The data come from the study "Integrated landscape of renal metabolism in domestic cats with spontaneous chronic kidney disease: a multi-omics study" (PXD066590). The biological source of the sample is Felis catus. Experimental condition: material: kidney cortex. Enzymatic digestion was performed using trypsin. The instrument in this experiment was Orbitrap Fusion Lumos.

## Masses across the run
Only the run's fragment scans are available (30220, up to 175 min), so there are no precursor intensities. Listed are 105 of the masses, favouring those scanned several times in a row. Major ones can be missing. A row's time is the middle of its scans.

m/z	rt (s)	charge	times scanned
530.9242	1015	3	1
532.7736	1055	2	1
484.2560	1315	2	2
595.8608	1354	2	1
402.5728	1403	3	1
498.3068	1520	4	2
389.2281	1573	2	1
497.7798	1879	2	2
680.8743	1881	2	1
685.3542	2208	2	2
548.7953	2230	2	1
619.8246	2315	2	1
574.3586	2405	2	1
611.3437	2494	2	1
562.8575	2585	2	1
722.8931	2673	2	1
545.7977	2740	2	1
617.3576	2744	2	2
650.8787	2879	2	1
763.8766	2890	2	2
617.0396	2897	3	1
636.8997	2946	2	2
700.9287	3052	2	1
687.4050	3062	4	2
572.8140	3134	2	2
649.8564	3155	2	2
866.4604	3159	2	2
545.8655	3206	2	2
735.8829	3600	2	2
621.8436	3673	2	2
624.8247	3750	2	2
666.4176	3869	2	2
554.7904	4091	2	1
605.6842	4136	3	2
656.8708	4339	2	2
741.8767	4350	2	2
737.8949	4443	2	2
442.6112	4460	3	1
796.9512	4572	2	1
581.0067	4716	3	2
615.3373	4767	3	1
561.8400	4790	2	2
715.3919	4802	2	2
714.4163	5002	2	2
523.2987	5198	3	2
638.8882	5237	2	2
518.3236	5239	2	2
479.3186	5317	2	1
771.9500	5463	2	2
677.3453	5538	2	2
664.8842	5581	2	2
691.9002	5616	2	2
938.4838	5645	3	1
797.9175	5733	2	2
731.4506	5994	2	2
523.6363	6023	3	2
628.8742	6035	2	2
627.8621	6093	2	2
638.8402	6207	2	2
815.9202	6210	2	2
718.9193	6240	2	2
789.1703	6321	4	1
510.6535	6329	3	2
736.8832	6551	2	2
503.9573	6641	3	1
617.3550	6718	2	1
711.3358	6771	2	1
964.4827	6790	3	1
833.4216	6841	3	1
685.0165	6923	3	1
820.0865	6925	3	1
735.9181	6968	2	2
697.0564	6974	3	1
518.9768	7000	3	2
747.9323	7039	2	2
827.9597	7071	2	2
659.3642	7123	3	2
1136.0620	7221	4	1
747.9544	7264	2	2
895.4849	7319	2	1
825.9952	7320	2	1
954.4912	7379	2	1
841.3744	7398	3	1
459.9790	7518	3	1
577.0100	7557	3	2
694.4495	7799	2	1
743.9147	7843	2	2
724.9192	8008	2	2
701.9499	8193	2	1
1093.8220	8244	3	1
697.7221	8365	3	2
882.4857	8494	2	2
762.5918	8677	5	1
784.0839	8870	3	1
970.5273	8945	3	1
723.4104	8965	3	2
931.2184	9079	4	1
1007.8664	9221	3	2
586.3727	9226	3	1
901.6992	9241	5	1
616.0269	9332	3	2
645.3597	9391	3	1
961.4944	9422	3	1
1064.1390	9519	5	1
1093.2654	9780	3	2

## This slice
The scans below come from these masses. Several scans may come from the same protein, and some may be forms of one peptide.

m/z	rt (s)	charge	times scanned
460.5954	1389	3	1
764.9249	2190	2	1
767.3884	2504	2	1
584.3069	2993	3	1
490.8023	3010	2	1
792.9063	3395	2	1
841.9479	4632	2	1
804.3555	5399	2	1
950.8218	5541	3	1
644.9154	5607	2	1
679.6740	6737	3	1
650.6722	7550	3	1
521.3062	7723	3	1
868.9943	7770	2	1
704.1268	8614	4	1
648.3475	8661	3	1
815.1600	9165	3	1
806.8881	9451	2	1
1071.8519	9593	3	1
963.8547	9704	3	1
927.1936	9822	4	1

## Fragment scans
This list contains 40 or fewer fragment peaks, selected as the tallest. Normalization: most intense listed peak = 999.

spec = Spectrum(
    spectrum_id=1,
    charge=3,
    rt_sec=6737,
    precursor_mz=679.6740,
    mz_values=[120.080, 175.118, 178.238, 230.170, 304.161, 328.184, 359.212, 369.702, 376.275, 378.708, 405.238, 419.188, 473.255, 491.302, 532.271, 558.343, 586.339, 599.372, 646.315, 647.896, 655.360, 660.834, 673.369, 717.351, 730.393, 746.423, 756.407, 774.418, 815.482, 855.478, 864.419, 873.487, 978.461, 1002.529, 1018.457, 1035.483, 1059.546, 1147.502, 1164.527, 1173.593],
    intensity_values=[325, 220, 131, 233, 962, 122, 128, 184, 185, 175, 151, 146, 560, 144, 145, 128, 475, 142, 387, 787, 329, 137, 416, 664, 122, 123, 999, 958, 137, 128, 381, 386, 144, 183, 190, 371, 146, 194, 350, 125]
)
Peak annotations: immonium F = 120.080, y1 = 175.118, tag ion = 230.170, y2 = 304.161, b1 = 359.212, y3 = 419.188, b2 = 473.255, y4 = 532.271, a3 = 558.343, b3 = 586.339, y5 = 646.315, b4-H2O = 655.360, b4 = 673.369, y6 = 717.351, a5 = 746.423, b5-H2O = 756.407, b5 = 774.418, b6-H2O = 855.478, y7 = 864.419, b6 = 873.487, y8 = 978.461, b7 = 1002.529, y9-NH3 = 1018.457, y9 = 1035.483, b8 = 1059.546, y10-NH3 = 1147.502, y10 = 1164.527, b9 = 1173.593
Interpretation: [TMT6plex]-ENLSTVEGNFANIDER
Reliability: 99%
Other possibilities: n/a
Source protein: Dynactin subunit 2 (DCTN2, A0ABI7YXV2)

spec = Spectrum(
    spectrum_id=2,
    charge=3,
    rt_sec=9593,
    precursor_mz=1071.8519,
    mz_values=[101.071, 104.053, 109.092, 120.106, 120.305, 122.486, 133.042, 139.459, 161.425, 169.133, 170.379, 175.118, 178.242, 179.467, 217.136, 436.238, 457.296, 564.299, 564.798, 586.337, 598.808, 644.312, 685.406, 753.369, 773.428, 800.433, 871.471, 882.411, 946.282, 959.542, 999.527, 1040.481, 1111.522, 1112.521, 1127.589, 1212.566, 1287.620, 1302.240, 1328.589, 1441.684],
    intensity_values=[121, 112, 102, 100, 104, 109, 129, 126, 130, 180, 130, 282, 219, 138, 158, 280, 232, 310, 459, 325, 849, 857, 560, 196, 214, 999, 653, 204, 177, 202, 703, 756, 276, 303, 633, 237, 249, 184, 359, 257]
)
Peak annotations: immonium Q = 101.071, immonium M = 104.053, immonium C(cam) = 133.042, y1 = 175.118, b2 = 457.296, b3 = 586.337, b4 = 685.406, y6 = 753.369, b5 = 800.433, b6 = 871.471, y7 = 882.411, b7 = 999.527, y9 = 1040.481, y10 = 1111.522, y10 13C = 1112.521, b8 = 1127.589, y11 = 1212.566, b9 = 1287.620
Interpretation: [TMT6plex]-QVEVDAQQC[Carbamidomethyl]MLEILDTAGTEQFTAMR
Reliability: 99%
Other possibilities: n/a
Source protein: small monomeric GTPase (RAP1B, A0ABI7WVY0)

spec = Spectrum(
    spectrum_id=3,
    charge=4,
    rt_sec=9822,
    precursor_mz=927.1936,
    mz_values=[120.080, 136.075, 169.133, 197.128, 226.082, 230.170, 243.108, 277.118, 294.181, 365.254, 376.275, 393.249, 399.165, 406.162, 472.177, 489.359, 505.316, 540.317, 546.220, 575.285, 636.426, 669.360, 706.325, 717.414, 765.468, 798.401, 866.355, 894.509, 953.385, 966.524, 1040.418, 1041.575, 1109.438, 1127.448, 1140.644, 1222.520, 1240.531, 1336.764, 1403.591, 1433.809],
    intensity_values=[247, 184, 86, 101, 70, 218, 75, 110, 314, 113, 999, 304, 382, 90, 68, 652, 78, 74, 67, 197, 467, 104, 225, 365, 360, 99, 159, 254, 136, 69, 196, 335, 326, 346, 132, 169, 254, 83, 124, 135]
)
Peak annotations: immonium F = 120.080, immonium Y = 136.075, int PV-CO = 169.133, int PV = 197.128, tag ion = 230.170, int NQ = 243.108, int FE = 277.118, int PPV = 294.181, y1 = 376.275, int PPVV = 393.249, int DPW = 399.165, int FEE = 406.162, int NQND = 472.177, y2 = 489.359, int PPVVF = 540.317, b3 = 575.285, y3 = 636.426, int PPVVFE = 669.360, b4 = 706.325, y10++ = 717.414, y4 = 765.468, b5 = 866.355, y5 = 894.509, b6 = 953.385, b7 = 1040.418, y6 = 1041.575, b8-H2O = 1109.438, b8 = 1127.448, y7 = 1140.644, b9-H2O = 1222.520, b9 = 1240.531, y9 = 1336.764, b10 = 1403.591, y10 = 1433.809
Interpretation: [TMT6plex]-ESEMC[Carbamidomethyl]SSSIYNQNDPWDPPVVFEEFLK[TMT6plex]
Reliability: 99%
Other possibilities: n/a
Source protein: Amine oxidase (AOC1, A0ABI7XRB1)

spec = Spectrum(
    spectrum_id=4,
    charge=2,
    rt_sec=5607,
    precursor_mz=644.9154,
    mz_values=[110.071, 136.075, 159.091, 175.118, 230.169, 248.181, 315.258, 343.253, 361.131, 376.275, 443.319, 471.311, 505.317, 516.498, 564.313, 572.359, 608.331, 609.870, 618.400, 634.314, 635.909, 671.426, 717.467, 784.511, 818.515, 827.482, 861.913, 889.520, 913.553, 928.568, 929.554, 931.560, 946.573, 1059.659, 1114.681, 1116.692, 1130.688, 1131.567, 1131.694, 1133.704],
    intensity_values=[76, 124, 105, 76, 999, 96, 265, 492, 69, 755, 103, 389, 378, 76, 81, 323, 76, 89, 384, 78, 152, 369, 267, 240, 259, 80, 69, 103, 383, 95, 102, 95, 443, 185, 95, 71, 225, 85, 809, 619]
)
Peak annotations: tag ion = 230.169, a1 = 315.258, b1 = 343.253, y1 = 376.275, a2 = 443.319, b2 = 471.311, y2 = 505.317, b3 = 572.359, y3 = 618.400, precursor-H2O++ = 635.909, b4 = 671.426, y4 = 717.467, b5 = 784.511, y5 = 818.515, b6 = 913.553, y6-H2O = 928.568, y6-NH3 = 929.554, y6 = 946.573
Interpretation: [TMT6plex]-LQTVLEK[TMT6plex]
Reliability: 99%
Other possibilities: n/a
Source protein: Parvin alpha (PARVA, A0ABI7XCZ2)

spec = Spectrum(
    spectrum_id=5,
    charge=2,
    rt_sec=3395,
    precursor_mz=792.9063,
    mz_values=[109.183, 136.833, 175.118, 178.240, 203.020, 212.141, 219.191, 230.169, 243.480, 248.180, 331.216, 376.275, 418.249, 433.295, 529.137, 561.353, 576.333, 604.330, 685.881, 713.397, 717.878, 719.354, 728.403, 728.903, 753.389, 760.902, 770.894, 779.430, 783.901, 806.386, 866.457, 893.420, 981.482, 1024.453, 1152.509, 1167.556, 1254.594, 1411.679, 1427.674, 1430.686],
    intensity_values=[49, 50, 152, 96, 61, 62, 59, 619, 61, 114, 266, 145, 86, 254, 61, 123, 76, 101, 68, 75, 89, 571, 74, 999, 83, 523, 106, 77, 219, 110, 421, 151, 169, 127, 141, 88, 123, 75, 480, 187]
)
Peak annotations: tag ion = 230.169, b1 = 331.216, y1 = 376.275, b2 = 418.249, y2 = 433.295, y3 = 561.353, a3 = 576.333, b3 = 604.330, b4 = 719.354, y5 = 779.430, precursor-H2O++ = 783.901, b5 = 806.386, y6 = 866.457, b6 = 893.420, y7 = 981.482, b7 = 1024.453, b8 = 1152.509, y8 = 1167.556, y9 = 1254.594
Interpretation: [TMT6plex]-TSWDSSMQGK[TMT6plex]
Reliability: 99%
Other possibilities: n/a
Source protein: Ammonium transporter Rh type C (RHCG, A0ABI7XR08)

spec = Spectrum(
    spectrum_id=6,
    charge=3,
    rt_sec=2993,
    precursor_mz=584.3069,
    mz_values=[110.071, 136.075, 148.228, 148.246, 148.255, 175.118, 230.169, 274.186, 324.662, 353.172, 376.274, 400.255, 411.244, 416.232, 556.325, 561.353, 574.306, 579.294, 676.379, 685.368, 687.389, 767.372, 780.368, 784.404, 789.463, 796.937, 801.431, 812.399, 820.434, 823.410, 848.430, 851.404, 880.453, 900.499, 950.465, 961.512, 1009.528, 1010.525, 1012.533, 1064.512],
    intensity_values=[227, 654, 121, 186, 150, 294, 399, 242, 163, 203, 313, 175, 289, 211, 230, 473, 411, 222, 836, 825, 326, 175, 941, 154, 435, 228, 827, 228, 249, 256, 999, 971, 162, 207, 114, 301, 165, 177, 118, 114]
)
Peak annotations: immonium H = 110.071, immonium Y = 136.075, y1 = 175.118, tag ion = 230.169, y2 = 274.186, y3 = 411.244, b2 = 416.232, y4 = 574.306, b3 = 579.294, y5 = 687.389, b6 = 780.368, y6-NH3 = 784.404, y6 = 801.431, a7 = 823.410, b7 = 851.404, y7 = 900.499, b8 = 950.465, b9 = 1064.512
Interpretation: [TMT6plex]-DAYSGGAVNLYHVR
Reliability: 99%
Other possibilities: n/a
Source protein: Proteasome subunit beta (PSMB5, A0ABI7XV33)

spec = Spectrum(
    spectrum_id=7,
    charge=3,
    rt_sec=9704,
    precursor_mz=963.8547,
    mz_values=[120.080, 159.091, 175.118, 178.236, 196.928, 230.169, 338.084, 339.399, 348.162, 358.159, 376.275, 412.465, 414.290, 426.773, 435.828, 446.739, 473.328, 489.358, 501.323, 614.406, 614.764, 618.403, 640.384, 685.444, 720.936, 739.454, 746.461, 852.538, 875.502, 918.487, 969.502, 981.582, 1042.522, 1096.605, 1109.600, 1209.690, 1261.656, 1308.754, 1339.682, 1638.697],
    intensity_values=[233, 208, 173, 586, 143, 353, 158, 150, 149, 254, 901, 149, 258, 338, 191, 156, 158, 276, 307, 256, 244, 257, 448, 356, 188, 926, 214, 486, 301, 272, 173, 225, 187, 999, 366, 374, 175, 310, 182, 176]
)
Peak annotations: immonium F = 120.080, tag ion = 230.169, int LED = 358.159, y1 = 376.275, b2 = 414.290, y2 = 489.358, y3 = 618.403, b4 = 640.384, b5 = 739.454, y4 = 746.461, b6 = 852.538, y5 = 875.502, b7 = 981.582, b8 = 1096.605, y7 = 1109.600, b9 = 1209.690, b10 = 1308.754, y9 = 1339.682
Interpretation: [TMT6plex]-LAPEVLEDLVQNTEFSEQELK[TMT6plex]
Reliability: 99%
Other possibilities: n/a
Source protein: Hippocalcin-like protein 4 (HPCAL4, A0ABI8AHS7)

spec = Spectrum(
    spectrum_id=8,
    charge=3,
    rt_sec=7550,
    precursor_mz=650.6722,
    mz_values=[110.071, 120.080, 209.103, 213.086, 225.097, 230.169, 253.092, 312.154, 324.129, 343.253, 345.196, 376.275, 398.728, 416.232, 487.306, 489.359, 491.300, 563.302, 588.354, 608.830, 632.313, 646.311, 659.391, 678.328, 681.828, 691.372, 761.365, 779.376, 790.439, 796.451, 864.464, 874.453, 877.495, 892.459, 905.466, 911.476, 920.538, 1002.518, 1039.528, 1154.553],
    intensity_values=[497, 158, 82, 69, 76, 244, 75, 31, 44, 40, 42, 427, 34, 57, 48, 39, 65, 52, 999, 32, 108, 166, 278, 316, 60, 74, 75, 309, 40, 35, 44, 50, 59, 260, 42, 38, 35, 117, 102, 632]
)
Peak annotations: immonium H = 110.071, immonium F = 120.080, int HA = 209.103, int PD = 213.086, int DH-CO = 225.097, tag ion = 230.169, int DH = 253.092, int DHA = 324.129, b1 = 345.196, y1 = 376.275, y5++ = 398.728, b2 = 416.232, y2 = 491.300, b3 = 563.302, y3 = 588.354, b9++ = 646.311, y4 = 659.391, b4 = 678.328, b10++ = 681.828, b5-H2O = 761.365, b5 = 779.376, y5 = 796.451, a6 = 864.464, b6-H2O = 874.453, b6 = 892.459, y6 = 911.476, b7 = 1039.528, b8 = 1154.553
Interpretation: [TMT6plex]-DAFDTLFDHAPDK[TMT6plex]
Reliability: 99%
Other possibilities: n/a
Source protein: Parvin alpha (PARVA, A0ABI7XCZ2)

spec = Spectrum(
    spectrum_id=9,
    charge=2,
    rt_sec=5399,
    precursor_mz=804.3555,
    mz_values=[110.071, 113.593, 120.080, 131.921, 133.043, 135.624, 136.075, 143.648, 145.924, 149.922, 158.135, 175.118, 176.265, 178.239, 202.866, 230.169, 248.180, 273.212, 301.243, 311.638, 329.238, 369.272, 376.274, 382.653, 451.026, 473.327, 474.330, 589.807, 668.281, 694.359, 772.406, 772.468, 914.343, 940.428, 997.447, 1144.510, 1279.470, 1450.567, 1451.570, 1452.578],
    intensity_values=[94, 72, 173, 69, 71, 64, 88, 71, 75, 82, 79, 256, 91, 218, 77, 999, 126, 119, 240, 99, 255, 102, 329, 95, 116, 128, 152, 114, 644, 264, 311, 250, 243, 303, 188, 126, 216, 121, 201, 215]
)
Peak annotations: immonium F = 120.080, immonium C(cam) = 133.043, immonium Y = 136.075, y1 = 175.118, tag ion = 230.169, a1 = 301.243, b1 = 329.238, y5 = 668.281, b4 = 694.359, y7 = 914.343, b6 = 940.428, b7 = 997.447, b8 = 1144.510, y10 = 1279.470
Interpretation: [TMT6plex]-VSYDMDGFC[Carbamidomethyl]ER
Reliability: 99%
Other possibilities: n/a
Source protein: Myosin IE (MYO1E, A0ABI7Y7P5)

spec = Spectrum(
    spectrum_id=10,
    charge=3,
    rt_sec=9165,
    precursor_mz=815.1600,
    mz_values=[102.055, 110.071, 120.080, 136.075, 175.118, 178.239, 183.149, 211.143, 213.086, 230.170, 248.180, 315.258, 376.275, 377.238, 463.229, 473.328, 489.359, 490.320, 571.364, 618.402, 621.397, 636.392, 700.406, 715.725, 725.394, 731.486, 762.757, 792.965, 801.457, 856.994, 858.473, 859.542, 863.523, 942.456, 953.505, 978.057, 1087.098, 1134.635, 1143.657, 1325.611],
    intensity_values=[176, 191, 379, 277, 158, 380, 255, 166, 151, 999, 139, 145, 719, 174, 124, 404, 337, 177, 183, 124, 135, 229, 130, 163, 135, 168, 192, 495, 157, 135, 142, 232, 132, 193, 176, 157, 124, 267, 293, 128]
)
Peak annotations: immonium E = 102.055, tag ion = 230.170, a1 = 315.258, y1 = 376.275, y2 = 489.359, b3 = 571.364, y3 = 618.402, b7++ = 621.397, b4 = 700.406, y4 = 731.486, b10++ = 792.965, b11++ = 856.994, y5 = 859.542, y11-H2O++ = 863.523, b13++ = 978.057
Interpretation: [TMT6plex]-LLDEALK[TMT6plex]EVDQIELK[TMT6plex]
Reliability: 99%
Other possibilities: n/a
Source protein: Exocyst complex component Sec3 PIP2-binding N-terminal domain-containing protein (EXOC1, A0ABI7W1P4)

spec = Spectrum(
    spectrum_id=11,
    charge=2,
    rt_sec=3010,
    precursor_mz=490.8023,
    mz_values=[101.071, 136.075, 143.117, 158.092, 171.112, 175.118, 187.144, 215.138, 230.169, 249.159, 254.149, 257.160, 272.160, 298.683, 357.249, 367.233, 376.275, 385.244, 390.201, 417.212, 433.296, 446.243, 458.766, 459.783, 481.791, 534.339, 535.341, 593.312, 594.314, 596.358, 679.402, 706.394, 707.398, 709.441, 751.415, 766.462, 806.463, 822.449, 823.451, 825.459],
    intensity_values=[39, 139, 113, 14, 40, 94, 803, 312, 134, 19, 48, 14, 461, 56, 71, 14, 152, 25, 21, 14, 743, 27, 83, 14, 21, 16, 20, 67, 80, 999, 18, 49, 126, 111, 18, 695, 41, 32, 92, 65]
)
Peak annotations: immonium Y = 136.075, int LG-CO = 143.117, int LG = 171.112, a2 = 187.144, b2 = 215.138, tag ion = 230.169, b3-H2O = 254.149, b3 = 272.160, a4 = 357.249, b4-H2O = 367.233, y1 = 376.275, b4 = 385.244, y2 = 433.296, precursor-H2O++ = 481.791, y3 = 596.358, y4 = 709.441, y5 = 766.462
Interpretation: TLGLYGK[TMT6plex]
Reliability: 95%
Other possibilities: n/a
Source protein: glutathione transferase (GSTP1, A0ABI7Z468)

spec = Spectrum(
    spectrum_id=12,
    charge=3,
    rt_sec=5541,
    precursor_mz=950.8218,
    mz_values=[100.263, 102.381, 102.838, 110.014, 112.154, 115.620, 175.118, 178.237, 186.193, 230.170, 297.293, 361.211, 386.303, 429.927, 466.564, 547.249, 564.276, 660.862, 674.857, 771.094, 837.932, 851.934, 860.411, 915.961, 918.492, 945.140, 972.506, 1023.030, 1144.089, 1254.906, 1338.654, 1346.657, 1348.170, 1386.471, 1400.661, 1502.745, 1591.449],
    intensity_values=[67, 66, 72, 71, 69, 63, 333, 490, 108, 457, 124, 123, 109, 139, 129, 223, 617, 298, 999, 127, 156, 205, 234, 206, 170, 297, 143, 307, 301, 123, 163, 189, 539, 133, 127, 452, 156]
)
Peak annotations: y1 = 175.118, tag ion = 230.170, b1 = 361.211, y4-NH3 = 547.249, y4 = 564.276, b7++ = 674.857, b10++ = 851.934, b5 = 860.411, b11++ = 915.961, precursor-NH3+++ = 945.140, b12++ = 972.506, b13++ = 1023.030, b15++ = 1144.089, y12 = 1502.745
Interpretation: [TMT6plex]-MQQENMK[TMT6plex]PQEQLTLEPYER
Reliability: 99%
Other possibilities: n/a
Source protein: Fibrillarin (FBLL1, A0ABI8AII1)

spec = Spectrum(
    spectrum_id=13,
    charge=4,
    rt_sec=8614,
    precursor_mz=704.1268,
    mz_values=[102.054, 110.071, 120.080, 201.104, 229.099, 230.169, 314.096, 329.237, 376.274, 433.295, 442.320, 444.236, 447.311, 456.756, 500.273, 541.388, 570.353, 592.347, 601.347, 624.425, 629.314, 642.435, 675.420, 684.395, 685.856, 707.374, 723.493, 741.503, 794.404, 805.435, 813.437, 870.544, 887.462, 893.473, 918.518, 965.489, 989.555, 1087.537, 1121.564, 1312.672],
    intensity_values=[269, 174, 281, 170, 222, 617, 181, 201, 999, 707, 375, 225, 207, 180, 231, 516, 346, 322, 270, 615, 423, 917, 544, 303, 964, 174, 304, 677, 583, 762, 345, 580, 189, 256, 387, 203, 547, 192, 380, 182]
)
Peak annotations: immonium E = 102.054, immonium H = 110.071, tag ion = 230.169, b1 = 329.237, y1 = 376.274, y2 = 433.295, b2 = 442.320, y6++ = 456.756, y7++ = 500.273, b3 = 541.388, y3 = 570.353, b4-H2O = 624.425, y9++ = 629.314, b4 = 642.435, y4 = 684.395, y10++ = 685.856, b5-H2O = 723.493, b5 = 741.503, y5 = 813.437, b6 = 870.544, b10-H2O = 1312.672
Interpretation: [TMT6plex]-VLVTVEEDDTILEESVENHGK[TMT6plex]
Reliability: 99%
Other possibilities: n/a
Source protein: AFP-like domain-containing protein (NANS, A0ABI7WSV0)

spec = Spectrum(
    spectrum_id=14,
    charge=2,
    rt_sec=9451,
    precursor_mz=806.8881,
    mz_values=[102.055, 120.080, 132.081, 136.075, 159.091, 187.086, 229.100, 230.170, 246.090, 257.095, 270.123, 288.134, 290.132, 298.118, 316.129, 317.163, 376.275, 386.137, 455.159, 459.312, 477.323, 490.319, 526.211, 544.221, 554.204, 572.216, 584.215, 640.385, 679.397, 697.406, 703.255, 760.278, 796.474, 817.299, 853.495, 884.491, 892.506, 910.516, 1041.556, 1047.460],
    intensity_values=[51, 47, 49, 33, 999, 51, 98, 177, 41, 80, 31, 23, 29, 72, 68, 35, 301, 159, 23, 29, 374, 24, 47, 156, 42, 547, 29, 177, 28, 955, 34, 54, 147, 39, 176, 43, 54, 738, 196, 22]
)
Peak annotations: no assignments
Interpretation: unassigned

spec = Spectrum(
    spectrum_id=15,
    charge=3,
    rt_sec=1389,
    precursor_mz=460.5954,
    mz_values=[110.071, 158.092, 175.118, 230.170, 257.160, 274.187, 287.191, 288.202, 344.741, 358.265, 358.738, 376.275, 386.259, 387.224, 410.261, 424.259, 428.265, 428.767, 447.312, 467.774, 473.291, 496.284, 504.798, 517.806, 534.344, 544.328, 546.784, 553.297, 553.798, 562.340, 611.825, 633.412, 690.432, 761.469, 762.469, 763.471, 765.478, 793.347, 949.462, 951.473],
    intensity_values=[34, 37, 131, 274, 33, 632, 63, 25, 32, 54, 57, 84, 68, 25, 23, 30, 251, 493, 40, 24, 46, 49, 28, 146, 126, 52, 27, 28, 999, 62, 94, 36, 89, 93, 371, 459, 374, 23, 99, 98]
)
Peak annotations: y1-NH3 = 158.092, y1 = 175.118, tag ion = 230.170, y2-NH3 = 257.160, y2 = 274.187, b2++ = 358.738, b3++ = 424.259, b4++ = 467.774, b5++ = 496.284, b6++ = 553.798, y7 = 793.347
Interpretation: [TMT6plex]-K[TMT6plex]EMSGDVR
Reliability: 99%
Other possibilities: n/a
Source protein: Annexin (ANXA6, A0ABI7Y8N5)

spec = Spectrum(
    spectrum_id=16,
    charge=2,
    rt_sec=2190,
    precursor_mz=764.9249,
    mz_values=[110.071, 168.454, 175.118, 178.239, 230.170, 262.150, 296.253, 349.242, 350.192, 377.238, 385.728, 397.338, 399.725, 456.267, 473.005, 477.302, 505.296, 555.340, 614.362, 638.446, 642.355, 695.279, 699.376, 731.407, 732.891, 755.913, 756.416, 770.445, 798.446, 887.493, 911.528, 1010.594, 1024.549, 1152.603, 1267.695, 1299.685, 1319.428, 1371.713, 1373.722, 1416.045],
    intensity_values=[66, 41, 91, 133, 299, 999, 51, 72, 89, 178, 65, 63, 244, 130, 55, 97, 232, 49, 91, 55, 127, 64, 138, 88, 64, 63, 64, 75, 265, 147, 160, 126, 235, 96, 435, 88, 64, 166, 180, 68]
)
Peak annotations: immonium H = 110.071, y1 = 175.118, tag ion = 230.170, y2 = 262.150, a1 = 349.242, b1 = 377.238, b6++ = 456.267, a2 = 477.302, b2 = 505.296, a3 = 614.362, b3 = 642.355, b4 = 699.376, y7 = 731.407, precursor-H2O++ = 755.913, precursor-NH3++ = 756.416, a5 = 770.445, b5 = 798.446, y9 = 887.493, b6 = 911.528, b7 = 1010.594, y10 = 1024.549, y11 = 1152.603, b10 = 1267.695
Interpretation: [TMT6plex]-FQHGVIVAADSR
Reliability: 99%
Other possibilities: n/a
Source protein: Proteasome subunit beta (PSMB5, A0ABI7XV33)

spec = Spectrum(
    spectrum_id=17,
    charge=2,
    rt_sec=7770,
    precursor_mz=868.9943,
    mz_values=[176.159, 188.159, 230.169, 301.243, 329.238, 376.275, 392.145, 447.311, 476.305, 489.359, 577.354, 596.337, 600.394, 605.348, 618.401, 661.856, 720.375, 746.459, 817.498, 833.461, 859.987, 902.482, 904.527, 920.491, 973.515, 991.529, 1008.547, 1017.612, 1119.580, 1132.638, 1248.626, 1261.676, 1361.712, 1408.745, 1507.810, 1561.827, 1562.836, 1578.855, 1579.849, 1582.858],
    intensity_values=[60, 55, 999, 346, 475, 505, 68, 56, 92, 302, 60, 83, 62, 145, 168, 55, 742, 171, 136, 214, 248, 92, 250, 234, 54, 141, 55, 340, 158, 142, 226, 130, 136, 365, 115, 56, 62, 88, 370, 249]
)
Peak annotations: tag ion = 230.169, a1 = 301.243, b1 = 329.238, y1 = 376.275, int FED = 392.145, b2 = 476.305, y2 = 489.359, a3 = 577.354, y3-H2O = 600.394, b3 = 605.348, y3 = 618.401, b4 = 720.375, y4 = 746.459, y5 = 817.498, b5 = 833.461, precursor-H2O++ = 859.987, b6-H2O = 902.482, y6 = 904.527, b6 = 920.491, b7-H2O = 973.515, b7 = 991.529, y7 = 1017.612, b8 = 1119.580, y8 = 1132.638, b9 = 1248.626, y9 = 1261.676, b10 = 1361.712, y10 = 1408.745
Interpretation: [TMT6plex]-VFEDLSAQELK[TMT6plex]
Reliability: 99%
Other possibilities: n/a
Source protein: Amine oxidase (AOC1, A0ABI7XRB1)

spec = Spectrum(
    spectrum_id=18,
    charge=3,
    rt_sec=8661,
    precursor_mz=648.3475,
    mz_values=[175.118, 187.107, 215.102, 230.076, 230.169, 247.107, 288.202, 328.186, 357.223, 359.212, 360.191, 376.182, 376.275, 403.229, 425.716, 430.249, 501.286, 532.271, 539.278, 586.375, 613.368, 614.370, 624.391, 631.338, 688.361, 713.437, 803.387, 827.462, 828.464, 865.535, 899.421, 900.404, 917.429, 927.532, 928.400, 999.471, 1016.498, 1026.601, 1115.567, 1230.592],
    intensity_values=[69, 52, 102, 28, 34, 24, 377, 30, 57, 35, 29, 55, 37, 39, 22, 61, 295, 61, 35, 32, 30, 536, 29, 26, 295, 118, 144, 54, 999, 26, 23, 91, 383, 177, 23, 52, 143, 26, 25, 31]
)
Peak annotations: y1 = 175.118, int VD-CO = 187.107, int VD = 215.102, int ND = 230.076, tag ion = 230.169, y2 = 288.202, int LVD = 328.186, b1 = 359.212, y3 = 403.229, b2 = 430.249, b3 = 501.286, y4 = 532.271, a4 = 586.375, b4 = 614.370, y5 = 631.338, y6 = 688.361, b5 = 713.437, y7 = 803.387, b6 = 828.464, y8-H2O = 899.421, y8-NH3 = 900.404, y8 = 917.429, b7 = 927.532, y9-NH3 = 999.471, y9 = 1016.498, b8 = 1026.601, y10 = 1115.567, y11 = 1230.592
Interpretation: [TMT6plex]-EAALVDVVNDGVEDLR
Reliability: 99%
Other possibilities: n/a
Source protein: glutathione transferase (GSTP1, A0ABI7Z468)

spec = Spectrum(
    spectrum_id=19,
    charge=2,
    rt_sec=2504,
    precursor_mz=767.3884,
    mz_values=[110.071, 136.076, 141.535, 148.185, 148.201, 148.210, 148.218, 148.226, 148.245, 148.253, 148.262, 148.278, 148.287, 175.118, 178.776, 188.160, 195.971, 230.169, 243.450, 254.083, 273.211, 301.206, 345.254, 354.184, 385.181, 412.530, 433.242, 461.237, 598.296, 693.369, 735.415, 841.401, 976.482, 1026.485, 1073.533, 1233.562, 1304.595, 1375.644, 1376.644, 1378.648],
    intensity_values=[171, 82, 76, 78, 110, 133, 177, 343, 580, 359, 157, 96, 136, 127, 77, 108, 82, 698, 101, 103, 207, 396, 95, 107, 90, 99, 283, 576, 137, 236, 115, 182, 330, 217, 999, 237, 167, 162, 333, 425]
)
Peak annotations: y1 = 175.118, tag ion = 230.169, a1 = 273.211, b1 = 301.206, a2 = 433.242, b2 = 461.237, y6 = 693.369, b6 = 841.401, y9 = 976.482, b8 = 1026.485, y10 = 1073.533, y11 = 1233.562
Interpretation: [TMT6plex]-AC[Carbamidomethyl]PPGEGQVSFR
Reliability: 99%
Other possibilities: n/a
Source protein: Rho guanine nucleotide exchange factor 12 (ARHGEF12, M3X136)

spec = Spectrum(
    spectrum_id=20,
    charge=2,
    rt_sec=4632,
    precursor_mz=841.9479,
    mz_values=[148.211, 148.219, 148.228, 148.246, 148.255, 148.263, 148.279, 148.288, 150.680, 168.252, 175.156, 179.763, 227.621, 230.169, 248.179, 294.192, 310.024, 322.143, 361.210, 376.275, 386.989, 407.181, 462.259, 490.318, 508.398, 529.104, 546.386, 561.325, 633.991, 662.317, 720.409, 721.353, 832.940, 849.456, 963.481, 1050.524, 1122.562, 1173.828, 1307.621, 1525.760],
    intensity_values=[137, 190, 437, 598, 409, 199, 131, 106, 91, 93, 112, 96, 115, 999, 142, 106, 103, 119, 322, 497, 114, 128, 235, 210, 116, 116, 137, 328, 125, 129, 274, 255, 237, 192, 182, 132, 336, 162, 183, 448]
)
Peak annotations: tag ion = 230.169, b1 = 361.210, y1 = 376.275, b2 = 462.259, y2 = 490.318, b3 = 561.325, y4 = 720.409, b4 = 721.353, precursor-H2O++ = 832.940, y5 = 849.456, b6 = 963.481, y7 = 1122.562, b9 = 1307.621
Interpretation: [TMT6plex]-MTVC[Carbamidomethyl]LETENK[TMT6plex]
Reliability: 99%
Other possibilities: n/a
Source protein: Biliverdin reductase catalytic domain-containing protein (A0ABI7VQR8)

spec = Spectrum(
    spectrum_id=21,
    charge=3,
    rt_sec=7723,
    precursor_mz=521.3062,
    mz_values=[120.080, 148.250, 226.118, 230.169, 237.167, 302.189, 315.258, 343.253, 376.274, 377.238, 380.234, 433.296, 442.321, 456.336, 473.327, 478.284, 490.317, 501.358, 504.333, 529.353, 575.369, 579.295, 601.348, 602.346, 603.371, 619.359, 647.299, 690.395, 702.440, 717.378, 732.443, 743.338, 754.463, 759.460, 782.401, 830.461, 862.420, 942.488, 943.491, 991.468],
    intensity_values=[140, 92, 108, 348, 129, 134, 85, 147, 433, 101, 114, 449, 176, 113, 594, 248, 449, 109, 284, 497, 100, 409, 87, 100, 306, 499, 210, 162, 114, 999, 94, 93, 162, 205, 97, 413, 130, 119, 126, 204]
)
Peak annotations: tag ion = 230.169, a1 = 315.258, b1 = 343.253, y1 = 376.274, b2 = 442.321, y2 = 490.317, y3-H2O = 601.348, b3 = 602.346, y3 = 619.359, b4 = 717.378, y4 = 732.443, b5 = 830.461
Interpretation: [TMT6plex]-IVC[Carbamidomethyl]DLIENK[TMT6plex]
Reliability: 99%
Other possibilities: n/a
Source protein: Myosin IE (MYO1E, A0ABI7Y7P5)

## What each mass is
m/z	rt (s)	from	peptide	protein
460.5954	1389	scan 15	[TMT6plex]-K[TMT6plex]EMSGDVR	ANXA6
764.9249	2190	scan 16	[TMT6plex]-FQHGVIVAADSR	PSMB5
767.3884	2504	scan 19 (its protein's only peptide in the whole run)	[TMT6plex]-AC[Carbamidomethyl]PPGEGQVSFR	ARHGEF12 (rests on one peptide)
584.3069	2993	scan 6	[TMT6plex]-DAYSGGAVNLYHVR	PSMB5
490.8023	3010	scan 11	TLGLYGK[TMT6plex]	GSTP1
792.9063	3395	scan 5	[TMT6plex]-TSWDSSMQGK[TMT6plex]	RHCG
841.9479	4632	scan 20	[TMT6plex]-MTVC[Carbamidomethyl]LETENK[TMT6plex]	Biliverdin reductase catalytic domain-containing protein (A0ABI7VQR8)
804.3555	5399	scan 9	[TMT6plex]-VSYDMDGFC[Carbamidomethyl]ER	MYO1E
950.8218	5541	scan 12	[TMT6plex]-MQQENMK[TMT6plex]PQEQLTLEPYER	FBLL1
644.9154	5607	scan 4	[TMT6plex]-LQTVLEK[TMT6plex]	PARVA
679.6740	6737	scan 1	[TMT6plex]-ENLSTVEGNFANIDER	DCTN2
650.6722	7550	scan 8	[TMT6plex]-DAFDTLFDHAPDK[TMT6plex]	PARVA
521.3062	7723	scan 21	[TMT6plex]-IVC[Carbamidomethyl]DLIENK[TMT6plex]	MYO1E
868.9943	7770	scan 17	[TMT6plex]-VFEDLSAQELK[TMT6plex]	AOC1
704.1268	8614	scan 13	[TMT6plex]-VLVTVEEDDTILEESVENHGK[TMT6plex]	NANS
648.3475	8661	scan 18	[TMT6plex]-EAALVDVVNDGVEDLR	GSTP1
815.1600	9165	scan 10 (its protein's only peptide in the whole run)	[TMT6plex]-LLDEALK[TMT6plex]EVDQIELK[TMT6plex]	EXOC1 (rests on one peptide)
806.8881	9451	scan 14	unknown	-
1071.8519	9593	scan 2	[TMT6plex]-QVEVDAQQC[Carbamidomethyl]MLEILDTAGTEQFTAMR	RAP1B
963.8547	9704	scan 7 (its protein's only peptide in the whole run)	[TMT6plex]-LAPEVLEDLVQNTEFSEQELK[TMT6plex]	HPCAL4 (rests on one peptide)
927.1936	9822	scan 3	[TMT6plex]-ESEMC[Carbamidomethyl]SSSIYNQNDPWDPPVVFEEFLK[TMT6plex]	AOC1

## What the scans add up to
- Scans 3 and 17: 2 peptides of Amine oxidase (AOC1, A0ABI7XRB1). These scans cover residues 37-47 and 634-660 of its 757 residues.
- Scans 4 and 8: 2 peptides of Parvin alpha (PARVA, A0ABI7XCZ2). These scans cover residues 203-209 and 294-306 of its 418 residues.
- Scans 6 and 16: 2 peptides of Proteasome subunit beta (PSMB5, A0ABI7XV33). These scans cover residues 67-78 and 226-239 of its 263 residues.
- Scans 9 and 21: 2 peptides of Myosin IE (MYO1E, A0ABI7Y7P5). These scans cover residues 445-453 and 511-521 of its 1116 residues.
- Scans 11 and 18: 2 peptides of glutathione transferase (GSTP1, A0ABI7Z468). These scans cover residues 304-310 and 314-329 of its 438 residues.